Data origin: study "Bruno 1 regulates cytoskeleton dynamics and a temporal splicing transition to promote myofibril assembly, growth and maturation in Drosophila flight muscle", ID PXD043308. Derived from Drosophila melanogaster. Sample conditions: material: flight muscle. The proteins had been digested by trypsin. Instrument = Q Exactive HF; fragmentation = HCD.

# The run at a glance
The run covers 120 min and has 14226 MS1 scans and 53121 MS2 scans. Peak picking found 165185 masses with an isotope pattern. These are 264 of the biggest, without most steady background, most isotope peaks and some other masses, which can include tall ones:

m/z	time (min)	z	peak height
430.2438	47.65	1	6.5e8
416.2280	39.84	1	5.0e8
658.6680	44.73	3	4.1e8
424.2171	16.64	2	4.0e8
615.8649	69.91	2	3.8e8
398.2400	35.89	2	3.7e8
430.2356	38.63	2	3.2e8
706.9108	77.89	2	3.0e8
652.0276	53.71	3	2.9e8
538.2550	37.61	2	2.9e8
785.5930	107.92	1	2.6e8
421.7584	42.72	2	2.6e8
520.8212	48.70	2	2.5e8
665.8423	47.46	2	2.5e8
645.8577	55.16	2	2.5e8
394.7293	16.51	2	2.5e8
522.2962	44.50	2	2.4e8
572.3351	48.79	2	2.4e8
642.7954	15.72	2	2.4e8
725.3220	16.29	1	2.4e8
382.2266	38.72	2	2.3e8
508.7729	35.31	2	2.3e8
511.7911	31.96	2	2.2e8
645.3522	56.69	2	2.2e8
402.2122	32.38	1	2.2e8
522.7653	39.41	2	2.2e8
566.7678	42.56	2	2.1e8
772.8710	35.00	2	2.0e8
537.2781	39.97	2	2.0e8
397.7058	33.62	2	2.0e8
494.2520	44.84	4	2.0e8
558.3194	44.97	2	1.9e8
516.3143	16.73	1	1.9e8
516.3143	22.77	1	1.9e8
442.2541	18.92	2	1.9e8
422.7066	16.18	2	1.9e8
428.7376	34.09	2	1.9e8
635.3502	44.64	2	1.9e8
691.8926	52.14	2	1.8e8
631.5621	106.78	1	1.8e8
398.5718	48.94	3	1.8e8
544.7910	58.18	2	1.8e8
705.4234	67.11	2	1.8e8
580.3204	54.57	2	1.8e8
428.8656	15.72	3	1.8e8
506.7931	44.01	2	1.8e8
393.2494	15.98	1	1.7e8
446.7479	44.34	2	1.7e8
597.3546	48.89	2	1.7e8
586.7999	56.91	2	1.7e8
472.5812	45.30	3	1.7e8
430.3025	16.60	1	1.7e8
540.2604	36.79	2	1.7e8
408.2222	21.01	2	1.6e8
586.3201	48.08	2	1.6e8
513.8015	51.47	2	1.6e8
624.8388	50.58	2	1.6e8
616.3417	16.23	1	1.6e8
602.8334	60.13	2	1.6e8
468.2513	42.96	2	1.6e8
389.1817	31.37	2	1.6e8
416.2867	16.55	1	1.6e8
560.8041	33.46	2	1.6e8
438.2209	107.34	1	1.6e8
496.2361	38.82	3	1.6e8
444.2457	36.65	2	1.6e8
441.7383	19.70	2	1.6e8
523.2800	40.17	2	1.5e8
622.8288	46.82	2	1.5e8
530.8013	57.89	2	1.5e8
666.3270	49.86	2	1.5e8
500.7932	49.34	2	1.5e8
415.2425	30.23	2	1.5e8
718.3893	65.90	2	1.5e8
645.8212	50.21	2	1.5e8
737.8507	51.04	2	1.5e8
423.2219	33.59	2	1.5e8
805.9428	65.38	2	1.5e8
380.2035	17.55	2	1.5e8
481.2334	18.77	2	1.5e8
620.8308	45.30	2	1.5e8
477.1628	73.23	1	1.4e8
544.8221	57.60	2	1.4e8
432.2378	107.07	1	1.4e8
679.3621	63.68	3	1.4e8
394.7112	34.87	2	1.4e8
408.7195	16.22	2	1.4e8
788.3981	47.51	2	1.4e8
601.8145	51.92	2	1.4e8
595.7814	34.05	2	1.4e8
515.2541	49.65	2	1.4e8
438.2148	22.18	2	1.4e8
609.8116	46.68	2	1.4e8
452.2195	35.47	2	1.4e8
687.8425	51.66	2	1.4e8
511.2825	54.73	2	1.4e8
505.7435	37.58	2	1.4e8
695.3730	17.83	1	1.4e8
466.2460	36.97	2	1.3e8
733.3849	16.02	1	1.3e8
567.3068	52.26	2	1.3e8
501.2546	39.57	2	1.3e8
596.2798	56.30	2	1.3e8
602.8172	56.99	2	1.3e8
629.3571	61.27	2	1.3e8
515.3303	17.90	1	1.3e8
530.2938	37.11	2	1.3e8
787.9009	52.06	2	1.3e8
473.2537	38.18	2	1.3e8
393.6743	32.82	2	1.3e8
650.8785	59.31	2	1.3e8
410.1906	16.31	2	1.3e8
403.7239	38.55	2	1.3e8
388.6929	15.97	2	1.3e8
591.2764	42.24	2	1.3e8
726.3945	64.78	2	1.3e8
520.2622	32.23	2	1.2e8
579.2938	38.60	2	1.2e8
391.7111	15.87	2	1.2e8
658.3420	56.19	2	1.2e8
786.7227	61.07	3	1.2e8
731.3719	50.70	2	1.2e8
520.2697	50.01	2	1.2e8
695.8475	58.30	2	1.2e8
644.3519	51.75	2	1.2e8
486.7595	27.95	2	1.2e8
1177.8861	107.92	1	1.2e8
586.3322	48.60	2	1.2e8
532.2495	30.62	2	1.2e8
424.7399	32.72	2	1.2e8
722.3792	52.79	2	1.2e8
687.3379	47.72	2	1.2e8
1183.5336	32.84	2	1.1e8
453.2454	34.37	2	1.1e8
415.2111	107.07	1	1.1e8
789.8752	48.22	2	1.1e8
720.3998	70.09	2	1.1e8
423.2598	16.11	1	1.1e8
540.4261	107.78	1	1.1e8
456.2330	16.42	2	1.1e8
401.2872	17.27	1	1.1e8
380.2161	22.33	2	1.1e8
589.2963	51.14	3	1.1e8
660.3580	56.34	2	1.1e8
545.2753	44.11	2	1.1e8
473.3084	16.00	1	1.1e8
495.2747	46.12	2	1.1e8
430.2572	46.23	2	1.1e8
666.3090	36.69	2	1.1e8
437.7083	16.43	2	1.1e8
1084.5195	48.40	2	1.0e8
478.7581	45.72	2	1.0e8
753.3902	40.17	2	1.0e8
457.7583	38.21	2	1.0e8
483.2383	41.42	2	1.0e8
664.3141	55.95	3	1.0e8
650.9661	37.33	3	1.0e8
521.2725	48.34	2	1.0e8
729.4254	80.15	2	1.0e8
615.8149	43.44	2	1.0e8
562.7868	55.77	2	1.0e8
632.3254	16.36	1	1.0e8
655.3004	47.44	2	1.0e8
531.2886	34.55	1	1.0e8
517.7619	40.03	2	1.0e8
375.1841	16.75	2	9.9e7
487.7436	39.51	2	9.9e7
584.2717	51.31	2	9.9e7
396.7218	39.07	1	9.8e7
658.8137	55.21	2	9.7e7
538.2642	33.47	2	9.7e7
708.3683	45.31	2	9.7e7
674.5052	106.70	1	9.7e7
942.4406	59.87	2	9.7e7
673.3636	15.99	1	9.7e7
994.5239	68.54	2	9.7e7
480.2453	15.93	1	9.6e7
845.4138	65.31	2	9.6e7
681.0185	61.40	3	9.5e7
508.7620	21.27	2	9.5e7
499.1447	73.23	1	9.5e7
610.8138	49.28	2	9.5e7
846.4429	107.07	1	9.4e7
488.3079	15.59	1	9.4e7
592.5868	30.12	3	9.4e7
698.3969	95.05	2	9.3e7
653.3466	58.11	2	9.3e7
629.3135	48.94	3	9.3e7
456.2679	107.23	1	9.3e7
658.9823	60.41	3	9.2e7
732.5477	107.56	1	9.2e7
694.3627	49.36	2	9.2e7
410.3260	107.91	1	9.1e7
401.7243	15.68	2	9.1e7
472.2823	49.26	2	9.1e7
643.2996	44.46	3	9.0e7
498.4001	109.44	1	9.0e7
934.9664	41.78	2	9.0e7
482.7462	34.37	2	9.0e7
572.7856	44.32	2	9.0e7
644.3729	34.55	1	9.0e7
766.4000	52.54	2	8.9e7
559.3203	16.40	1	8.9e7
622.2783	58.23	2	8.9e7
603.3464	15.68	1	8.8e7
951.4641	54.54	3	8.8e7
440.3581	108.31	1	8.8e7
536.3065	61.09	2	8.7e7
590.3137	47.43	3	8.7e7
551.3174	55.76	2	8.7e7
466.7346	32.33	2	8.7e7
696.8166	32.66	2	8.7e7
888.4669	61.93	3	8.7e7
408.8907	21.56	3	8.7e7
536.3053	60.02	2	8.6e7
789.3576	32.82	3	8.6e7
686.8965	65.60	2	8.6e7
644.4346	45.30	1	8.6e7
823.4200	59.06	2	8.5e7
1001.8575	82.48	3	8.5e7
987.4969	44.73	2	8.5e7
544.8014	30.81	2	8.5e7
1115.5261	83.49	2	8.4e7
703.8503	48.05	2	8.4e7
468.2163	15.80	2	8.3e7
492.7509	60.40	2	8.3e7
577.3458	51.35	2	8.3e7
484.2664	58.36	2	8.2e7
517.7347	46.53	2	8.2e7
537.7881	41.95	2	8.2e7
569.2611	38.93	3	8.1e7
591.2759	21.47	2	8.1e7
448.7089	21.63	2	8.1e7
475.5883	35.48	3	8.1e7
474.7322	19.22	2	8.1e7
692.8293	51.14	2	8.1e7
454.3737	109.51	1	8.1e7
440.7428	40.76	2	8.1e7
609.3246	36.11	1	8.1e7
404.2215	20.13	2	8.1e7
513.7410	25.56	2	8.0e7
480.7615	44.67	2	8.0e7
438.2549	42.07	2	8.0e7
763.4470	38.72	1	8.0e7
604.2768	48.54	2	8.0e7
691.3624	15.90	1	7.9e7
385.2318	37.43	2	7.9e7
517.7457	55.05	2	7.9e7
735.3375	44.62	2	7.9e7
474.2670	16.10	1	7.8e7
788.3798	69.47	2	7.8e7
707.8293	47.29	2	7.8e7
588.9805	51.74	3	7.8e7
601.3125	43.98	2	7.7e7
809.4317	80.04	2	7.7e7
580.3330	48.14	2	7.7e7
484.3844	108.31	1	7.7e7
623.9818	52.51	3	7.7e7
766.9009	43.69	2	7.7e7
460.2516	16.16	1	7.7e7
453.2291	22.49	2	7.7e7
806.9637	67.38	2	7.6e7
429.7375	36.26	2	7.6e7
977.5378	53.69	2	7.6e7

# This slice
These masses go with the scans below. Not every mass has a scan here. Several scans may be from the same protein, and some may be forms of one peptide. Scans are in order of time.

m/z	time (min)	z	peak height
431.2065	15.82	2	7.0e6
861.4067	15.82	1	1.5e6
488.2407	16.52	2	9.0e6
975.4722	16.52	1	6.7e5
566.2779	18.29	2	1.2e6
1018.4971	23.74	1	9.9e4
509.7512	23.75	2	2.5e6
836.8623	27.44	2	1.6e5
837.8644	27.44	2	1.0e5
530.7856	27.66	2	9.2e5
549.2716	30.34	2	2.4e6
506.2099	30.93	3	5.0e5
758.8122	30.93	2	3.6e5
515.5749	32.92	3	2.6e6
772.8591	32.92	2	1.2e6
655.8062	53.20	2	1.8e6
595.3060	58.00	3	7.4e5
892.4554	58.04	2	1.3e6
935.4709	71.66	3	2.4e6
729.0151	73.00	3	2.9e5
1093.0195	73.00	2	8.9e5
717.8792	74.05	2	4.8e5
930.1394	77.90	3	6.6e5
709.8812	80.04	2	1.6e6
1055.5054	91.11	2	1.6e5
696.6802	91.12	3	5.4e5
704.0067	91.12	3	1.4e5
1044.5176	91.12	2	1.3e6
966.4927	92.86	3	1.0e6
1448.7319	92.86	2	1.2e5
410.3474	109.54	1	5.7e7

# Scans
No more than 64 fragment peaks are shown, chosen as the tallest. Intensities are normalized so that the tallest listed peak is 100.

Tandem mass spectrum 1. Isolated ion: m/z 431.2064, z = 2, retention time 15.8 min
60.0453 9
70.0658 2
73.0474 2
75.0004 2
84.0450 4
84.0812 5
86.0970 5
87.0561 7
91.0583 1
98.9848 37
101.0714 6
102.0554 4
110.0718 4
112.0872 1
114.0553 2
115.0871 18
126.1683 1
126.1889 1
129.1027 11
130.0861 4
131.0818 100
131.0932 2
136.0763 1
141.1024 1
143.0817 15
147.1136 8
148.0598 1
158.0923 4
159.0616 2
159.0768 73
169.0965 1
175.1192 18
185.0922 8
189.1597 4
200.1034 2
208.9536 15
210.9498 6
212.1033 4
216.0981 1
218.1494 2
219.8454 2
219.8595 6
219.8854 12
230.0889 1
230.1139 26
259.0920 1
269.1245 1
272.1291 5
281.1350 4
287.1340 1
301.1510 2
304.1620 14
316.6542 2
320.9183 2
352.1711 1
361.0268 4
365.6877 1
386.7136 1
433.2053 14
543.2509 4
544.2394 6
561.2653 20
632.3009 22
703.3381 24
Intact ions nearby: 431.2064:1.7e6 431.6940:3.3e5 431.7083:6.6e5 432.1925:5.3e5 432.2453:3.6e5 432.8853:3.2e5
Hits: {"SAAAQEER": "firm, 99%"}
Protein: Spectrin beta chain (beta-Spec, Q00963)
Fragment annotation: 175.1192 (y1) | 304.1620 (y2) | 433.2053 (y3) | 561.2653 (y4) | 281.1350 (y4^2) | 632.3009 (y5) | 316.6542 (y5^2) | 703.3381 (y6) | 352.1711 (y6^2) | 159.0768 (b2) | 230.1139 (b3) | 301.1510 (b4) | 158.0923 (y1-NH3) | 287.1340 (y2-NH3) | 543.2509 (y4-H2O) | 544.2394 (y4-NH3) | 272.1291 (y4-H2O^2) | 212.1033 (b3-H2O) | 60.0453 (a1) | 131.0818 (a2) | 115.0871 (int AA-CO) | 143.0817 (int AA) | 200.1034 (int AQ) | 259.0920 (int EE) | 84.0450 (imm E-H2O) | 101.0714 (imm Q) | 102.0554 (imm E) | 112.0872 (imm R-NH3)

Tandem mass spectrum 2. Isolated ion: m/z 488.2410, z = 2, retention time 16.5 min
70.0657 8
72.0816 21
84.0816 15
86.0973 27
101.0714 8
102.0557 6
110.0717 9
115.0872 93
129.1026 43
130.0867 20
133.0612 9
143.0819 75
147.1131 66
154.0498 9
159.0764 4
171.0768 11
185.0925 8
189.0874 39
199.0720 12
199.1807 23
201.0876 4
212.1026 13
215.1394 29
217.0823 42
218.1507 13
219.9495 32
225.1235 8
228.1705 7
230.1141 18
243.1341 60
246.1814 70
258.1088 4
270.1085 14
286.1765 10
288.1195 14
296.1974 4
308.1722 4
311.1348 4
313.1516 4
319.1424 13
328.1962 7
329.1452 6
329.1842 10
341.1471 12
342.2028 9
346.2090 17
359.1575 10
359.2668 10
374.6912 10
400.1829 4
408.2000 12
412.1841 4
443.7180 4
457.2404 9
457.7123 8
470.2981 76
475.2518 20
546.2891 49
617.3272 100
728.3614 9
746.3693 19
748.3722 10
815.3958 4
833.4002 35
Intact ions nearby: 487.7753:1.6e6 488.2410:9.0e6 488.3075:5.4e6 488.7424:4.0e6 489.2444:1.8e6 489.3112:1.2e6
Hits: {"AASEAAEQAK": "firm, 99%"}
Protein: Spectrin beta chain (beta-Spec, Q00963)
Fragment annotation: 147.1131 (y1) | 218.1507 (y2) | 346.2090 (y3) | 475.2518 (y4) | 546.2891 (y5) | 617.3272 (y6) | 746.3693 (y7) | 833.4002 (y8) | 143.0819 (b2) | 230.1141 (b3) | 359.1575 (b4) | 129.1026 (y1-H2O) | 130.0867 (y1-NH3) | 328.1962 (y3-H2O) | 329.1842 (y3-NH3) | 457.2404 (y4-H2O) | 728.3614 (y7-H2O) | 815.3958 (y8-H2O) | 408.2000 (y8-H2O^2) | 443.7180 (y9-H2O^2) | 212.1026 (b3-H2O) | 341.1471 (b4-H2O) | 412.1841 (b5-H2O) | 115.0872 (a2) | 159.0764 (int AS) | 189.0874 (int SE-CO) | 199.0720 (int SE-H2O) | 201.0876 (int EA) | 217.0823 (int SE) | 258.1088 (int EQ) | 270.1085 (int ASE-H2O) | 288.1195 (int ASE) | 311.1348 (int AEQ-H2O) | 329.1452 (int AEQ) | 400.1829 (int AAEQ) | 84.0816 (imm K-NH3) | 101.0714 (imm Q) | 102.0557 (imm E)

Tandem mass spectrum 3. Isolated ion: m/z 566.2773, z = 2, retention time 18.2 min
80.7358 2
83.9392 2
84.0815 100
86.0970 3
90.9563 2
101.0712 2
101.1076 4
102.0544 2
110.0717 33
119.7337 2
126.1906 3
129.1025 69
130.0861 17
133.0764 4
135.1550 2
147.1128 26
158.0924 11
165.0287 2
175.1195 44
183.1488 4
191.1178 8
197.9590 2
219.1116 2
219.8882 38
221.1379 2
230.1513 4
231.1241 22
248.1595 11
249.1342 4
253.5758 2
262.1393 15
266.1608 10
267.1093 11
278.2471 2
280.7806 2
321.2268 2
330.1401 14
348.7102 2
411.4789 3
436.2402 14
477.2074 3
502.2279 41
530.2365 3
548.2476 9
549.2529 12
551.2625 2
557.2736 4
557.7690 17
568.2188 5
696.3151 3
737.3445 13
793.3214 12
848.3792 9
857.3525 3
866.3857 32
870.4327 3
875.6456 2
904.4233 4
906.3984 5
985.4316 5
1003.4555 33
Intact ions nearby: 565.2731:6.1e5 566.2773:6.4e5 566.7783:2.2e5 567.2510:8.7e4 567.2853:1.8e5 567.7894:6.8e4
Hits: {"KHEWDSTTK": "firm, 99%"}
Protein: Spectrin beta chain (beta-Spec, Q00963)
Fragment annotation: 147.1128 (y1) | 248.1595 (y2) | 436.2402 (y4) | 551.2625 (y5) | 737.3445 (y6) | 866.3857 (y7) | 1003.4555 (y8) | 502.2279 (y8^2) | 266.1608 (b2) | 696.3151 (b5) | 985.4316 (b8) | 129.1025 (y1-H2O) | 130.0861 (y1-NH3) | 230.1513 (y2-H2O) | 848.3792 (y7-H2O) | 249.1342 (b2-NH3) | 101.1076 (a1) | 557.2736 (prec-H2O^2) | 557.7690 (prec-NH3^2) | 84.0815 (imm K-NH3) | 102.0544 (imm E) | 110.0717 (imm H)

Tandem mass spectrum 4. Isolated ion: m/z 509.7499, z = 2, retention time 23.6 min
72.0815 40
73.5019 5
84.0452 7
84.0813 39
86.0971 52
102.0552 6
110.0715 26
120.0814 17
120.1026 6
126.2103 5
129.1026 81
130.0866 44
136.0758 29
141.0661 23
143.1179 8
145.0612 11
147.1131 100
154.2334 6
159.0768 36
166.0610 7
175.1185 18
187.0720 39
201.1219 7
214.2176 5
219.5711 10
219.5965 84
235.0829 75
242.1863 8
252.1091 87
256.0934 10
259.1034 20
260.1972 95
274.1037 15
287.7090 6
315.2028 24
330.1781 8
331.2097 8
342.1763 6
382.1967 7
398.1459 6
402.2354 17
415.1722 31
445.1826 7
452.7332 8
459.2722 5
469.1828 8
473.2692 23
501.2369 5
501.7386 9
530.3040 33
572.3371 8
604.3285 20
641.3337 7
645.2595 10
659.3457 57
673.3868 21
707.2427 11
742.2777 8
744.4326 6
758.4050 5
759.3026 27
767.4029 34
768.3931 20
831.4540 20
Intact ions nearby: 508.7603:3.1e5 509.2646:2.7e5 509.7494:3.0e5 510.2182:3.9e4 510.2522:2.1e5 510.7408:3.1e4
Hits: {"NHYASADIK": "firm, 99%"}
Protein: Spectrin beta chain (beta-Spec, Q00963)
Fragment annotation: 147.1131 (y1) | 260.1972 (y2) | 604.3285 (y6) | 767.4029 (y7) | 452.7332 (y8^2) | 252.1091 (b2) | 415.1722 (b3) | 759.3026 (b7) | 129.1026 (y1-H2O) | 130.0866 (y1-NH3) | 242.1863 (y2-H2O) | 235.0829 (b2-NH3) | 398.1459 (b3-NH3) | 469.1828 (b4-NH3) | 742.2777 (b7-NH3) | 501.2369 (prec-NH3^2) | 141.0661 (int AS-H2O) | 159.0768 (int AS) | 187.0720 (int AD) | 256.0934 (int SAD-H2O) | 274.1037 (int SAD) | 84.0813 (imm K-NH3) | 86.0971 (imm L/I) | 110.0715 (imm H) | 136.0758 (imm Y)

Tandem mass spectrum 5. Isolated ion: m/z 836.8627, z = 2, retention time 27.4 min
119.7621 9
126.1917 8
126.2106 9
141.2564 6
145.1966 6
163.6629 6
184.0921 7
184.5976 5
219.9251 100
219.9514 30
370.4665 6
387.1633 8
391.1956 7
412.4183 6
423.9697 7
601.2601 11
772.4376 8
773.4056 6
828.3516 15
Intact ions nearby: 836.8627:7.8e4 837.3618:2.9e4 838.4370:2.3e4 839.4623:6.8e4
Hits: {"RDDVDVGASHDDSER": "tentative, 60%"}
Protein: Spectrin beta chain (beta-Spec, Q00963), if the peptide is right
Fragment annotation: 391.1956 (y3) | 387.1633 (b3) | 601.2601 (b5) | 828.3516 (prec-NH3^2)

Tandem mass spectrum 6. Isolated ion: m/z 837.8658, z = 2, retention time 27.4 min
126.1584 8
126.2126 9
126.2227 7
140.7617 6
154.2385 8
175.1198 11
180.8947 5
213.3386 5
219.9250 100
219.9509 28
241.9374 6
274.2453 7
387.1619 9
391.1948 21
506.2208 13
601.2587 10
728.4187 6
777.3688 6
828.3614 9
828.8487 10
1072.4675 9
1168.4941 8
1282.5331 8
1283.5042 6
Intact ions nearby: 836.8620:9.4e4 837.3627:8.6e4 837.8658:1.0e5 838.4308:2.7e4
Hits: {"RDDVDVGASHDDSER picked at isotope +2": "good, 90%"}
Protein: Spectrin beta chain (beta-Spec, Q00963)
Fragment annotation: 175.1198 (y1) | 391.1948 (y3) | 506.2208 (y4) | 1072.4675 (y10) | 387.1619 (b3) | 601.2587 (b5) | 1282.5331 (b12)

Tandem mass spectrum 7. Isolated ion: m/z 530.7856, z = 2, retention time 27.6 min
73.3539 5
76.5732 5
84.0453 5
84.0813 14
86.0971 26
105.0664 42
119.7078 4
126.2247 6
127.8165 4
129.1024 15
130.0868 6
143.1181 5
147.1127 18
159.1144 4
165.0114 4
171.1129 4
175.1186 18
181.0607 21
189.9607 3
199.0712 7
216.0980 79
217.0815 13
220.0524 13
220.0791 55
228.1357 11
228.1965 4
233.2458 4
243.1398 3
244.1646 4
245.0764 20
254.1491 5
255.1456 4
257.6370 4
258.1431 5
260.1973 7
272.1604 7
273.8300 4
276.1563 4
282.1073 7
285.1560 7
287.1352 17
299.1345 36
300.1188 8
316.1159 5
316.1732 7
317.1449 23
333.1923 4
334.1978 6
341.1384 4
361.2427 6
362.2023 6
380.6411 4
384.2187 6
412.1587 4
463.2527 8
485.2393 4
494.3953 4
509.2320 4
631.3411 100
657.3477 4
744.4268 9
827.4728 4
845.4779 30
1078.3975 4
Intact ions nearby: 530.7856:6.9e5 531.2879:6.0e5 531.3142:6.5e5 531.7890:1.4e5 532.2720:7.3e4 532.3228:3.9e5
Hits: {"SQTLPATSQK": "firm, 99%"}
Protein: Spectrin beta chain (beta-Spec, Q00963)
Fragment annotation: 147.1127 (y1) | 362.2023 (y3) | 463.2527 (y4) | 631.3411 (y6) | 316.1732 (y6^2) | 744.4268 (y7) | 845.4779 (y8) | 216.0980 (b2) | 317.1449 (b3) | 129.1024 (y1-H2O) | 130.0868 (y1-NH3) | 258.1431 (y2-NH3) | 827.4728 (y8-H2O) | 199.0712 (b2-NH3) | 299.1345 (b3-H2O) | 300.1188 (b3-NH3) | 485.2393 (int PATSQ) | 84.0453 (imm Q-NH3) | 84.0813 (imm K-NH3) | 86.0971 (imm L/I)

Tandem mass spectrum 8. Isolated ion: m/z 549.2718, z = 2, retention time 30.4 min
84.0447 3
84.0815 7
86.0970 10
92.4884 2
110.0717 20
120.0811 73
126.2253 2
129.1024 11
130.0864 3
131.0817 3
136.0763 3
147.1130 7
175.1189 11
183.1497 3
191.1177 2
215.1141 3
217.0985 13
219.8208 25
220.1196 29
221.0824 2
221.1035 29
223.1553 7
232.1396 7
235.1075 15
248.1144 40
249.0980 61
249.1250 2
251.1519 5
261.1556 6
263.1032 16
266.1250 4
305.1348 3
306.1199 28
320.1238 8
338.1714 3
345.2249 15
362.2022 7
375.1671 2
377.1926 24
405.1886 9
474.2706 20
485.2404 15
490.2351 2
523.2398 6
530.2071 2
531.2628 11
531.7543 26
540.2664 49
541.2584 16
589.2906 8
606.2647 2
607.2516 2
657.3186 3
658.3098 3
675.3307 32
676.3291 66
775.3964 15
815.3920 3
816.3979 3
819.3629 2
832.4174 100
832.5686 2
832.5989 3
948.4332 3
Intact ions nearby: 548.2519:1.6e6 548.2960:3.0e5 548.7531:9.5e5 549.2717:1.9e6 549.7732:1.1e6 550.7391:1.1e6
Hits: {"QHGVSDELGR": "firm, 99%"}
Protein: Spectrin beta chain (beta-Spec, Q00963)
Fragment annotation: 175.1189 (y1) | 232.1396 (y2) | 345.2249 (y3) | 474.2706 (y4) | 589.2906 (y5) | 676.3291 (y6) | 775.3964 (y7) | 832.4174 (y8) | 485.2404 (y9^2) | 266.1250 (b2) | 215.1141 (y2-NH3) | 658.3098 (y6-H2O) | 815.3920 (y8-NH3) | 248.1144 (b2-H2O) | 249.0980 (b2-NH3) | 305.1348 (b3-H2O) | 306.1199 (b3-NH3) | 405.1886 (b4-NH3) | 606.2647 (b6-H2O) | 607.2516 (b6-NH3) | 540.2664 (prec-H2O^2) | 84.0447 (imm E-H2O) | 86.0970 (imm L/I) | 110.0717 (imm H)

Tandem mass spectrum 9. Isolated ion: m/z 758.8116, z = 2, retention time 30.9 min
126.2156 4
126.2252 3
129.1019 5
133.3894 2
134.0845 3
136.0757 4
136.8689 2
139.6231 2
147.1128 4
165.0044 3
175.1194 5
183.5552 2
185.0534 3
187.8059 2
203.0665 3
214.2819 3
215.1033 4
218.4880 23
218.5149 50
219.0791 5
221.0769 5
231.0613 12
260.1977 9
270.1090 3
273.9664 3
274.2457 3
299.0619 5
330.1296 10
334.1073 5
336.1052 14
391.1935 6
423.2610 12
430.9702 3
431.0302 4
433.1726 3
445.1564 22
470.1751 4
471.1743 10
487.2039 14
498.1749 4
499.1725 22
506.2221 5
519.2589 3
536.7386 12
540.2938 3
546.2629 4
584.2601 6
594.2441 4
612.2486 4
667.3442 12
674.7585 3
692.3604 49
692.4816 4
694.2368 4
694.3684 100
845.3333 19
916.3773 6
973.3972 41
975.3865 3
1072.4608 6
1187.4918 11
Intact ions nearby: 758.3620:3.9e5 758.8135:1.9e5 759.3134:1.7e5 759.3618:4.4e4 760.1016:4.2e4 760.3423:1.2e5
Hits: {"DDVDVGASHDDSER": "firm, 99%"}
Protein: Spectrin beta chain (beta-Spec, Q00963)
Fragment annotation: 175.1194 (y1) | 391.1935 (y3) | 506.2221 (y4) | 845.3333 (y7) | 916.3773 (y8) | 973.3972 (y9) | 487.2039 (y9^2) | 1072.4608 (y10) | 536.7386 (y10^2) | 1187.4918 (y11) | 594.2441 (y11^2) | 231.0613 (b2) | 330.1296 (b3) | 445.1564 (b4) | 203.0665 (a2)

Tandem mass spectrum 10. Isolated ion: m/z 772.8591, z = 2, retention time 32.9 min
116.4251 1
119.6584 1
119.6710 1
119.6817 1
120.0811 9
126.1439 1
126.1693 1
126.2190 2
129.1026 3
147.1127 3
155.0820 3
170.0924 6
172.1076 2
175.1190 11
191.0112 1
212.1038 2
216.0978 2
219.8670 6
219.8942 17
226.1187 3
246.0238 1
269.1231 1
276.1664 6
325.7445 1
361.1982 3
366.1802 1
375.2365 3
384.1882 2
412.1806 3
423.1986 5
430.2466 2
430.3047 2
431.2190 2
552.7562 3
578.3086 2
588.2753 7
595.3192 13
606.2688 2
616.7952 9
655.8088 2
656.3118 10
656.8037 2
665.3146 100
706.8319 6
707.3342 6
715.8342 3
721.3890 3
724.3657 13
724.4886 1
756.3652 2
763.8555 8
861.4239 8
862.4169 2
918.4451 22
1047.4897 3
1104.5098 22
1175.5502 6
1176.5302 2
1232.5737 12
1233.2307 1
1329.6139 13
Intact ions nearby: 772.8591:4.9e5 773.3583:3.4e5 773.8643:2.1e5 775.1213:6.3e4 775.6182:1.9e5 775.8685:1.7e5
Hits: {"GGTPGAGEGHEGYVTR": "firm, 99%"}
Protein: Spectrin beta chain (beta-Spec, Q00963)
Fragment annotation: 175.1190 (y1) | 276.1664 (y2) | 375.2365 (y3) | 595.3192 (y5) | 724.3657 (y6) | 861.4239 (y7) | 918.4451 (y8) | 1047.4897 (y9) | 1104.5098 (y10) | 552.7562 (y10^2) | 1175.5502 (y11) | 588.2753 (y11^2) | 1232.5737 (y12) | 616.7952 (y12^2) | 1329.6139 (y13) | 665.3146 (y13^2) | 715.8342 (y14^2) | 216.0978 (b3) | 707.3342 (y6-NH3) | 656.3118 (y13-H2O^2) | 656.8037 (y13-NH3^2) | 706.8319 (y14-H2O^2) | 423.1986 (b6-H2O) | 763.8555 (prec-H2O^2) | 155.0820 (int PG) | 226.1187 (int PGA) | 412.1806 (int PGAGE)

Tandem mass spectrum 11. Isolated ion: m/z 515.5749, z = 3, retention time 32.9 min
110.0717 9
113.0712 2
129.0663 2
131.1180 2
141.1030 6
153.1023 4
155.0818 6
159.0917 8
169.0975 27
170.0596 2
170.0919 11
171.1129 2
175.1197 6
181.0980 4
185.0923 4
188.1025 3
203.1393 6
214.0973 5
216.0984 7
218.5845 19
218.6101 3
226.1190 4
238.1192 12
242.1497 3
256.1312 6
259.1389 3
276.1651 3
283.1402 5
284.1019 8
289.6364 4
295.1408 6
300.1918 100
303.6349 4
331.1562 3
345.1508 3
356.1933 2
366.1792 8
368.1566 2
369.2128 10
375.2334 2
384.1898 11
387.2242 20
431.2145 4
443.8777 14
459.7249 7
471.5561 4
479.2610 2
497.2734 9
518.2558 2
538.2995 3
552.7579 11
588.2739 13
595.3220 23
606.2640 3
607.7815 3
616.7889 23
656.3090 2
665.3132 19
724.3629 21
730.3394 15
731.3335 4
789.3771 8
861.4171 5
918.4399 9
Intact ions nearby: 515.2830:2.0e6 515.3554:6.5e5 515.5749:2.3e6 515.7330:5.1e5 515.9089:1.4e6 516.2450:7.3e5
Same neutral mass as scan 10, at another charge and at about the same time. Shared peaks include scan 10's y5, y6, y7, y8, y10^2, y11^2, y12^2 and y13^2.
Hits: {"GGTPGAGEGHEGYVTR": "firm, 99%"}
Protein: Spectrin beta chain (beta-Spec, Q00963)
Fragment annotation: 175.1197 (y1) | 276.1651 (y2) | 375.2334 (y3) | 538.2995 (y4) | 595.3220 (y5) | 724.3629 (y6) | 861.4171 (y7) | 431.2145 (y7^2) | 918.4399 (y8) | 459.7249 (y8^2) | 552.7579 (y10^2) | 588.2739 (y11^2) | 616.7889 (y12^2) | 665.3132 (y13^2) | 443.8777 (y13^3) | 216.0984 (b3) | 259.1389 (y2-NH3) | 607.7815 (y12-H2O^2) | 656.3090 (y13-H2O^2) | 295.1408 (b4-H2O) | 188.1025 (a3) | 226.1190 (int PGA) | 238.1192 (int GTP-H2O) | 256.1312 (int GTP) | 283.1402 (int PGAG) | 110.0717 (imm H)

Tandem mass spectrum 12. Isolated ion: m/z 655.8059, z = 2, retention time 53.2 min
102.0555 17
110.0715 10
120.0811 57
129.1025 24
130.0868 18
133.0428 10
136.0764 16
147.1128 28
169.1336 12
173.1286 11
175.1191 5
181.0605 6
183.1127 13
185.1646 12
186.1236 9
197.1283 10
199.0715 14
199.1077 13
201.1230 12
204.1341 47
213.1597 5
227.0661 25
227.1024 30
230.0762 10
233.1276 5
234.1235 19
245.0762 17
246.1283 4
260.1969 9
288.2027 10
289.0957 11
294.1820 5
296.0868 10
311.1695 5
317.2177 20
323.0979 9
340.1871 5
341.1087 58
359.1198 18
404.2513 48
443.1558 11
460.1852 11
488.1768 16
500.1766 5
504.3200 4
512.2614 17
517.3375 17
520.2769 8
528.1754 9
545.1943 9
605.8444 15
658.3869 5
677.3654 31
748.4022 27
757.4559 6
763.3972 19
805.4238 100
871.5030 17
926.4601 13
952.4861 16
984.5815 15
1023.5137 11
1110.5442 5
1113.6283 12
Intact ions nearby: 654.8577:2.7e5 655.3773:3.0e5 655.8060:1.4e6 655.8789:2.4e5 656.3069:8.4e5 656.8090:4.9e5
Hits: {"EDNFGAC[Carbamidomethyl]ISLGK": "firm, 99%"}
Protein: Spectrin beta chain (beta-Spec, Q00963)
Fragment annotation: 147.1128 (y1) | 204.1341 (y2) | 317.2177 (y3) | 404.2513 (y4) | 517.3375 (y5) | 677.3654 (y6) | 748.4022 (y7) | 805.4238 (y8) | 952.4861 (y9) | 245.0762 (b2) | 359.1198 (b3) | 129.1025 (y1-H2O) | 130.0868 (y1-NH3) | 186.1236 (y2-H2O) | 227.0661 (b2-H2O) | 341.1087 (b3-H2O) | 488.1768 (b4-H2O) | 545.1943 (b5-H2O) | 102.0555 (a1) | 173.1286 (int IS-CO) | 183.1127 (int IS-H2O) | 201.1230 (int IS) | 230.0762 (int DN) | 289.0957 (int GAC[Carbamidomethyl]) | 120.0811 (imm F) | 133.0428 (imm C(cam))

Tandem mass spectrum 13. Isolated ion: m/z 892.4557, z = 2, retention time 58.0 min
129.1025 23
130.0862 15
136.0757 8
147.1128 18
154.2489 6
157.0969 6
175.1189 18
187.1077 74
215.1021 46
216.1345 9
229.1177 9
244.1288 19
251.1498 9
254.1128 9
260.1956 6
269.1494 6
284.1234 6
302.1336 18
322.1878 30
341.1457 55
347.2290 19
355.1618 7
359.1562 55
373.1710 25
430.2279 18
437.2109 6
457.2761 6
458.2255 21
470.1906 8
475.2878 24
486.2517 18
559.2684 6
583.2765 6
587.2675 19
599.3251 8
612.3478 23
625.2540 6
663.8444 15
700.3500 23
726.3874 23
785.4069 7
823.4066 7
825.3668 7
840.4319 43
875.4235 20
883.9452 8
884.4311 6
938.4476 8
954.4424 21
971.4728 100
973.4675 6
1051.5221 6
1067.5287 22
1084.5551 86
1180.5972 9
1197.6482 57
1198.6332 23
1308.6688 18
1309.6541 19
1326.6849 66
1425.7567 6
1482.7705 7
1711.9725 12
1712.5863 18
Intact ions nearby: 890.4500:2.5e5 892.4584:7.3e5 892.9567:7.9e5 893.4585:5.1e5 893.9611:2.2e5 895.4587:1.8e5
Hits: {"DVSGVELLMNNHQSLK": "firm, 99%"}
Protein: Spectrin beta chain (beta-Spec, Q00963)
Fragment annotation: 147.1128 (y1) | 260.1956 (y2) | 347.2290 (y3) | 475.2878 (y4) | 612.3478 (y5) | 726.3874 (y6) | 840.4319 (y7) | 971.4728 (y8) | 1084.5551 (y9) | 1197.6482 (y10) | 599.3251 (y10^2) | 1326.6849 (y11) | 663.8444 (y11^2) | 1425.7567 (y12) | 1482.7705 (y13) | 785.4069 (y14^2) | 215.1021 (b2) | 302.1336 (b3) | 359.1562 (b4) | 458.2255 (b5) | 587.2675 (b6) | 700.3500 (b7) | 129.1025 (y1-H2O) | 130.0862 (y1-NH3) | 457.2761 (y4-H2O) | 823.4066 (y7-NH3) | 954.4424 (y8-NH3) | 1067.5287 (y9-NH3) | 1308.6688 (y11-H2O) | 1309.6541 (y11-NH3) | 284.1234 (b3-H2O) | 341.1457 (b4-H2O) | 187.1077 (a2) | 430.2279 (a5) | 559.2684 (a6) | 883.9452 (prec-NH3^2) | 157.0969 (int GV) | 229.1177 (int VE) | 244.1288 (int VSG) | 373.1710 (int SGVE)

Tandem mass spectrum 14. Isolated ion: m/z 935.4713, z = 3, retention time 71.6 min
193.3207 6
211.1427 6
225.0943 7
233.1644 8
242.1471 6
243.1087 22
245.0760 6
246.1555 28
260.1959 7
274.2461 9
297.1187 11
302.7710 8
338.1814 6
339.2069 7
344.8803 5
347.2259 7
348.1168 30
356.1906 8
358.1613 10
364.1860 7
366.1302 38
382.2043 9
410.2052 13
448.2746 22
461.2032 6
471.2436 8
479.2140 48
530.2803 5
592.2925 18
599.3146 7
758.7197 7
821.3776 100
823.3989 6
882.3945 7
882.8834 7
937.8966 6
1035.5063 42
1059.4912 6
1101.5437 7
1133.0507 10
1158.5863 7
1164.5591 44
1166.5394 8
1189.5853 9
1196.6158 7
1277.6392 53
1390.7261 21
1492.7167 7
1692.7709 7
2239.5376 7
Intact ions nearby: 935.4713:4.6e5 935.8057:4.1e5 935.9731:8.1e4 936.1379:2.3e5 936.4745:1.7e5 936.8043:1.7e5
Hits: {"LANGALFLLQAHDDTEM[Oxidation]SQWVTSLK": "good, 90%"}
Protein: Spectrin beta chain (beta-Spec, Q00963)
Fragment annotation: 260.1959 (y2) | 347.2259 (y3) | 448.2746 (y4) | 882.3945 (y15^2) | 1133.0507 (y19^2) | 1189.5853 (y20^2) | 356.1906 (b4) | 338.1814 (b4-H2O) | 410.2052 (b5-NH3)
Looks chimeric with: DSYLILETLPAEYDAR [z=2] - 246.1555 (y2) | 366.1302 (b3) | 479.2140 (b4) | 592.2925 (b5) | 821.3776 (y7) | 1035.5063 (y9) | 1277.6392 (y11)

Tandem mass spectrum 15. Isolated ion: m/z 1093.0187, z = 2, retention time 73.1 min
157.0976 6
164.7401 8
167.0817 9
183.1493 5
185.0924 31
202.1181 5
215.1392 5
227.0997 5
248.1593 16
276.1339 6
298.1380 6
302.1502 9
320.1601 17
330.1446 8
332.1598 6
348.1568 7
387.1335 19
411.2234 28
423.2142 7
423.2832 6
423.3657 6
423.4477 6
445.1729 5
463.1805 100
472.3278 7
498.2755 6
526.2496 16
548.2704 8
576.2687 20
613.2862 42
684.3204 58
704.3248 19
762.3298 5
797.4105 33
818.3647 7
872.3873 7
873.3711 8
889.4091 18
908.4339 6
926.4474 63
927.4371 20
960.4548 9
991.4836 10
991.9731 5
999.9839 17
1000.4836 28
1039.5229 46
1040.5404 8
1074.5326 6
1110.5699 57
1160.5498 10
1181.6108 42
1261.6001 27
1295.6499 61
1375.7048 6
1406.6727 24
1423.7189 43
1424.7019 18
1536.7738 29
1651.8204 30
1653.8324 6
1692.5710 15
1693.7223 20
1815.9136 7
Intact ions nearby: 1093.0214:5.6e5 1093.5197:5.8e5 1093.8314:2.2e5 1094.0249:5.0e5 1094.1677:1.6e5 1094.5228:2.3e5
Hits: {"GEPSYDLQNAAIEIASDYTK": "firm, 99%"}
Protein: Spectrin beta chain (beta-Spec, Q00963)
Fragment annotation: 248.1593 (y2) | 411.2234 (y3) | 526.2496 (y4) | 613.2862 (y5) | 684.3204 (y6) | 797.4105 (y7) | 926.4474 (y8) | 1039.5229 (y9) | 1110.5699 (y10) | 1181.6108 (y11) | 1295.6499 (y12) | 1423.7189 (y13) | 1536.7738 (y14) | 1651.8204 (y15) | 999.9839 (y18^2) | 762.3298 (b7) | 908.4339 (y8-H2O) | 1406.6727 (y13-NH3) | 991.4836 (y18-NH3^2) | 872.3873 (b8-H2O) | 873.3711 (b8-NH3) | 157.0976 (int PS-CO) | 167.0817 (int PS-H2O) | 185.0924 (int PS) | 330.1446 (int PSY-H2O) | 348.1568 (int PSY) | 463.1805 (int PSYD) | 576.2687 (int PSYDL) | 704.3248 (int PSYDLQ) | 1000.4836 (y18^2 isotope)

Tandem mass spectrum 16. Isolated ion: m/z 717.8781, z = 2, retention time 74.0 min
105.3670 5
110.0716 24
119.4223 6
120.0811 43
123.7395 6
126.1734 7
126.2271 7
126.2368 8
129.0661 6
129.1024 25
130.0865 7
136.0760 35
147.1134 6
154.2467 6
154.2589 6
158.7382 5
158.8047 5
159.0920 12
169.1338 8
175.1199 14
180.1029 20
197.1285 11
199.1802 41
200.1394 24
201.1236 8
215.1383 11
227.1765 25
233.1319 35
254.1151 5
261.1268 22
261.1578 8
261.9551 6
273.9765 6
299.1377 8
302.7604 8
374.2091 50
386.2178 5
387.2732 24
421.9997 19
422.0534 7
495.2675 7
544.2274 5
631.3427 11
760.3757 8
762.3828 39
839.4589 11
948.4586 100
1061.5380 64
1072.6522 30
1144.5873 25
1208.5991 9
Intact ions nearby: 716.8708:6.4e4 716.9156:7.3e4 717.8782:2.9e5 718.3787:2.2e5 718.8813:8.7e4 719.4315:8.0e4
Hits: {"ILM[Oxidation]IWMEDLVR": "firm, 99%"}
Protein: Spectrin beta chain (beta-Spec, Q00963)
Fragment annotation: 175.1199 (y1) | 387.2732 (y3) | 631.3427 (y5) | 762.3828 (y6) | 948.4586 (y7) | 1061.5380 (y8) | 1208.5991 (y9) | 227.1765 (b2) | 374.2091 (b3) | 1144.5873 (y9-CH4SO) | 199.1802 (a2) | 233.1319 (int LM[Oxidation]-CO) | 261.1268 (int LM[Oxidation]) | 159.0920 (imm W)

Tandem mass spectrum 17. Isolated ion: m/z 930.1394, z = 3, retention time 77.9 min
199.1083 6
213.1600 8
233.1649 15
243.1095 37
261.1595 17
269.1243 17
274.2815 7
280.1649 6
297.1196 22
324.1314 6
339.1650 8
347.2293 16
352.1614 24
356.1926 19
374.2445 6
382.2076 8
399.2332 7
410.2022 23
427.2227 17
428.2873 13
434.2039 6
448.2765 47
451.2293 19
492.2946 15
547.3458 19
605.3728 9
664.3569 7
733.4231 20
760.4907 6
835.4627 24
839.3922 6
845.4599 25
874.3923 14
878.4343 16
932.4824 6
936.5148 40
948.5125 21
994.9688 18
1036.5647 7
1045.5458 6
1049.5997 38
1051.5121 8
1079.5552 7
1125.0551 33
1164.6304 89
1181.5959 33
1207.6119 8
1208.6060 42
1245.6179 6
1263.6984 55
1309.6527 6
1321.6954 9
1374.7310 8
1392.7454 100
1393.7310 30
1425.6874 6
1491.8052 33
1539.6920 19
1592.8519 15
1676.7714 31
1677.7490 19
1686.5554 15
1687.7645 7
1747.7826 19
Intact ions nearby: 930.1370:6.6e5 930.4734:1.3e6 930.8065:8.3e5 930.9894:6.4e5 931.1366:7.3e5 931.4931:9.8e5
Against scan 14, this peptide measures about 16.00 Da lighter. Recurring here: that scan's b4, y3 and y4. Moved by the same mass, divided by the ion's charge: that scan's y15^2 to 874.3923, y19^2 to 1125.0551, y20^2 to 1181.5959.
Hits: {"LANGALFLLQAHDDTEMSQWVTSLK": "firm, 99%"}
Protein: Spectrin beta chain (beta-Spec, Q00963)
Fragment annotation: 347.2293 (y3) | 448.2765 (y4) | 547.3458 (y5) | 733.4231 (y6) | 948.5125 (y8) | 1079.5552 (y9) | 1208.6060 (y10) | 1309.6527 (y11) | 1539.6920 (y13) | 1676.7714 (y14) | 1747.7826 (y15) | 874.3923 (y15^2) | 994.9688 (y17^2) | 1051.5121 (y18^2) | 1125.0551 (y19^2) | 1181.5959 (y20^2) | 1245.6179 (y22^2) | 356.1926 (b4) | 427.2227 (b5) | 339.1650 (b4-NH3) | 410.2022 (b5-NH3) | 399.2332 (a5) | 243.1095 (int ANG) | 324.1314 (int AHD) | 374.2445 (int LFL)
Looks chimeric with: GNPTVEVDLTTELGLFR [z=2] - 269.1243 (b3) | 492.2946 (y4) | 605.3728 (y5) | 835.4627 (y7) | 936.5148 (y8) | 1049.5997 (y9) | 1164.6304 (y10) | 1263.6984 (y11) | 1491.8052 (y13) | 1592.8519 (y14)

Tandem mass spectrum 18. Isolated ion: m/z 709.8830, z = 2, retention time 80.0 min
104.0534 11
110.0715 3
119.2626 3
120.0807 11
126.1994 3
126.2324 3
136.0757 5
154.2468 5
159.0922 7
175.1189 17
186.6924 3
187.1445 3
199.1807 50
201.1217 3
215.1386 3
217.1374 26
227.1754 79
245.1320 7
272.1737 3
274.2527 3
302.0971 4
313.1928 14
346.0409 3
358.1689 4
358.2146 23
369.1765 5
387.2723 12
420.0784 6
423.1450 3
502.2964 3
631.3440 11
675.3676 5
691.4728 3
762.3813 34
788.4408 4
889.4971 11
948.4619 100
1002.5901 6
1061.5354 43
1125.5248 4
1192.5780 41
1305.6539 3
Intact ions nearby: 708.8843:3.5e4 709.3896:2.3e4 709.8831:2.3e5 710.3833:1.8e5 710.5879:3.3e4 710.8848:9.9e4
Compared with scan 16, this peptide measures about 15.99 Da lighter. Shared peaks include scan 16's b2, y1, y3, y5, y6, y7 and y8. Moved by the same mass: scan 16's b3 to 358.2146.
Hits: {"ILMIWMEDLVR": "firm, 99%"}
Protein: Spectrin beta chain (beta-Spec, Q00963)
Fragment annotation: 175.1189 (y1) | 387.2723 (y3) | 502.2964 (y4) | 631.3440 (y5) | 762.3813 (y6) | 948.4619 (y7) | 1061.5354 (y8) | 1192.5780 (y9) | 1305.6539 (y10) | 227.1754 (b2) | 358.2146 (b3) | 199.1807 (a2) | 217.1374 (int LM-CO) | 245.1320 (int LM) | 104.0534 (imm M) | 159.0922 (imm W)

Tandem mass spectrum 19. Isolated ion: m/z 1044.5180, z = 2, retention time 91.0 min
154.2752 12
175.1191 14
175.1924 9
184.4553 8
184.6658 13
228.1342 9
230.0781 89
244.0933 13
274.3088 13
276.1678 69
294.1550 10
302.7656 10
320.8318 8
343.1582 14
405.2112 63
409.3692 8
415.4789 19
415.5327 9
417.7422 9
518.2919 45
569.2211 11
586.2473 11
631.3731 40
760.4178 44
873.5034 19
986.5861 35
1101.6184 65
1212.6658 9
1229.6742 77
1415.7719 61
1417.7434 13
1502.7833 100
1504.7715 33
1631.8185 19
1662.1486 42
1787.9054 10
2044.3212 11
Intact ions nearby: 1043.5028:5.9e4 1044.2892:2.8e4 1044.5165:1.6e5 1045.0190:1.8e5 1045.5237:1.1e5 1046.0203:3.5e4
Hits: {"DNLNESWQDLLELIETR": "firm, 99%"}
Protein: Spectrin beta chain (beta-Spec, Q00963)
Fragment annotation: 175.1191 (y1) | 276.1678 (y2) | 405.2112 (y3) | 518.2919 (y4) | 631.3731 (y5) | 760.4178 (y6) | 873.5034 (y7) | 986.5861 (y8) | 1101.6184 (y9) | 1229.6742 (y10) | 1415.7719 (y11) | 1502.7833 (y12) | 1631.8185 (y13) | 230.0781 (b2) | 343.1582 (b3) | 586.2473 (b5) | 1212.6658 (y10-NH3) | 569.2211 (b5-NH3) | 228.1342 (int NL) | 244.0933 (int NE)

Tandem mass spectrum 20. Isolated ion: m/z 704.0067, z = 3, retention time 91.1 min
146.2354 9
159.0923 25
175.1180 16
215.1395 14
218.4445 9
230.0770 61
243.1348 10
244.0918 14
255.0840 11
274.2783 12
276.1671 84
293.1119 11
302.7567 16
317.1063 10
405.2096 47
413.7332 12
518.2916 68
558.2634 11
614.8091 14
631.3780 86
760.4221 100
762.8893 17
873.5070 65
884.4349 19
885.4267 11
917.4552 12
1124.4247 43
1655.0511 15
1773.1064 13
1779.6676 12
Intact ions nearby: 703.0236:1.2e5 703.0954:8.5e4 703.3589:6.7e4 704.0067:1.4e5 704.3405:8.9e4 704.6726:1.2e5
Relative to scan 19, this peptide measures about 21.98 Da heavier. Shared peaks include scan 19's b2, y1, y2, y3, y4, y5, y6 and y7.
Hits: {"DNLNESWQDLLELIETR plus a sodium ion in place of a proton (+21.982 Da), site not determined": "good, 90%"}
Protein: Spectrin beta chain (beta-Spec, Q00963)
Fragment annotation: 175.1180 (y1) | 276.1671 (y2) | 405.2096 (y3) | 518.2916 (y4) | 631.3780 (y5) | 760.4221 (y6) | 873.5070 (y7) | 762.8893 (y12^2) | 884.4349 (y14^2) | 230.0770 (b2) | 1124.4247 (b9) | 215.1395 (int LE-CO) | 243.1348 (int LE) | 244.0918 (int NE) | 159.0923 (imm W)

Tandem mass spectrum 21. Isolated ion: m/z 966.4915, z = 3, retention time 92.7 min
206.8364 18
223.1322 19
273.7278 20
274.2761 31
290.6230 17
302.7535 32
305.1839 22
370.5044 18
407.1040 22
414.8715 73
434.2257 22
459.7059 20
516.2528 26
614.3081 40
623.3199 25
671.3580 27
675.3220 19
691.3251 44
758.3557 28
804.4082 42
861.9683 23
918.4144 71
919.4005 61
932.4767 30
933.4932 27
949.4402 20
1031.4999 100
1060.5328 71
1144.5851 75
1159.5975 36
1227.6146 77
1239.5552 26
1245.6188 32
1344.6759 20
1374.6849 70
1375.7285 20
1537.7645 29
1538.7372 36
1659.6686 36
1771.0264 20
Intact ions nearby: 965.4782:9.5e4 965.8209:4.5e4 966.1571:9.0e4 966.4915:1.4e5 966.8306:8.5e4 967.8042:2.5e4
Hits: {"HYNFLQDLITLYSQVQQIQEESAK picked at isotope +2": "firm, 99%"}
Protein: Spectrin beta chain (beta-Spec, Q00963)
Fragment annotation: 305.1839 (y3) | 434.2257 (y4) | 691.3251 (y6) | 804.4082 (y7) | 932.4767 (y8) | 1060.5328 (y9) | 1159.5975 (y10) | 1374.6849 (y12) | 1537.7645 (y13) | 675.3220 (b5) | 918.4144 (b7) | 459.7059 (b7^2) | 1031.4999 (b8) | 516.2528 (b8^2) | 1144.5851 (b9) | 1245.6188 (b10) | 623.3199 (b10^2) | 1227.6146 (b10-H2O) | 614.3081 (b10-H2O^2) | 671.3580 (b11-NH3^2)

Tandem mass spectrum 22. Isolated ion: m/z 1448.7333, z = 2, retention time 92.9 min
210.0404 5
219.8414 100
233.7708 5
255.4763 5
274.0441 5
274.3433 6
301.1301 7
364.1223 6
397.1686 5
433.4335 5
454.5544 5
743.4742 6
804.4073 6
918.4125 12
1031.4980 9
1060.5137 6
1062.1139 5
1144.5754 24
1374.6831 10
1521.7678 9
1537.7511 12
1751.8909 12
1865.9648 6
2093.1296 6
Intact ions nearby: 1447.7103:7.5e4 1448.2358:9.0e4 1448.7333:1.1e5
Hits: {"HYNFLQDLITLYSQVQQIQEESAK picked at isotope +1": "good, 90%"}
Protein: Spectrin beta chain (beta-Spec, Q00963)
Fragment annotation: 804.4073 (y7) | 1060.5137 (y9) | 1374.6831 (y12) | 1537.7511 (y13) | 1751.8909 (y15) | 301.1301 (b2) | 918.4125 (b7) | 1031.4980 (b8) | 1144.5754 (b9) | 1521.7678 (b12) | 397.1686 (b3-H2O)

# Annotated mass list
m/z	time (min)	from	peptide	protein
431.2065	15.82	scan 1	SAAAQEER	beta-Spec
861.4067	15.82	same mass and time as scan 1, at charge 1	SAAAQEER	beta-Spec
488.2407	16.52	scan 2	AASEAAEQAK	beta-Spec
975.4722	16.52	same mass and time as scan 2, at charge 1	AASEAAEQAK	beta-Spec
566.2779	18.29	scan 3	KHEWDSTTK	beta-Spec
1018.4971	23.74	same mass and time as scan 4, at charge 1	NHYASADIK	beta-Spec
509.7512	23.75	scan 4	NHYASADIK	beta-Spec
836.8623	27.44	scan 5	RDDVDVGASHDDSER (uncertain)	beta-Spec, if the peptide is right
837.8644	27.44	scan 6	RDDVDVGASHDDSER picked at isotope +2	beta-Spec
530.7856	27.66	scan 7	SQTLPATSQK	beta-Spec
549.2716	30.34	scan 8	QHGVSDELGR	beta-Spec
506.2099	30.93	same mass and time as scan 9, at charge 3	DDVDVGASHDDSER	beta-Spec
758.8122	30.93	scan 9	DDVDVGASHDDSER	beta-Spec
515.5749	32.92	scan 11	GGTPGAGEGHEGYVTR	beta-Spec
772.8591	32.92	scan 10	GGTPGAGEGHEGYVTR	beta-Spec
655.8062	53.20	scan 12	EDNFGAC[Carbamidomethyl]ISLGK	beta-Spec
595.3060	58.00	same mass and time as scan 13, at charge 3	DVSGVELLMNNHQSLK	beta-Spec
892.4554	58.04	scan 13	DVSGVELLMNNHQSLK	beta-Spec
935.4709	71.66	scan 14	LANGALFLLQAHDDTEM[Oxidation]SQWVTSLK	beta-Spec
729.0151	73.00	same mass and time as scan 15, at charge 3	GEPSYDLQNAAIEIASDYTK	beta-Spec
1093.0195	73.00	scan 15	GEPSYDLQNAAIEIASDYTK	beta-Spec
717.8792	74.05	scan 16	ILM[Oxidation]IWMEDLVR	beta-Spec
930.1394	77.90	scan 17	LANGALFLLQAHDDTEMSQWVTSLK	beta-Spec
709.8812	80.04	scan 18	ILMIWMEDLVR	beta-Spec
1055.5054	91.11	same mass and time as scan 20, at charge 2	DNLNESWQDLLELIETR plus a sodium ion in place of a proton (+21.982 Da), site not determined	beta-Spec
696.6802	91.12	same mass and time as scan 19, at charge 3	DNLNESWQDLLELIETR	beta-Spec
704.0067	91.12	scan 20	DNLNESWQDLLELIETR and a sodium ion in place of a proton (+21.982 Da), position not fixed by the fragments	beta-Spec
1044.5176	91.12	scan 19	DNLNESWQDLLELIETR	beta-Spec
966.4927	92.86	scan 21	HYNFLQDLITLYSQVQQIQEESAK picked at isotope +2	beta-Spec
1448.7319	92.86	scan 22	HYNFLQDLITLYSQVQQIQEESAK picked at isotope +1	beta-Spec
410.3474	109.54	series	probably an ethoxylated polymer, in a series 44.026 Da apart in neutral mass	-

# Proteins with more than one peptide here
- Scans 1, 2, 3, 4, 6, 7, 8, 9, 10, 11, 12, 13, 14, 15, 16, 17, 18, 19, 20, 21 and 22: 16 peptides of Spectrin beta chain (beta-Spec, Q00963). These scans cover residues 1782-1798, 1826-1835, 1847-1870, 1923-1933, 1943-1958, 1965-1976, 1982-1990, 2066-2073, 2111-2120, 2126-2165, 2203-2222, 2231-2255 and 2268-2277 of its 2291 residues. Scan 5 may belong here too.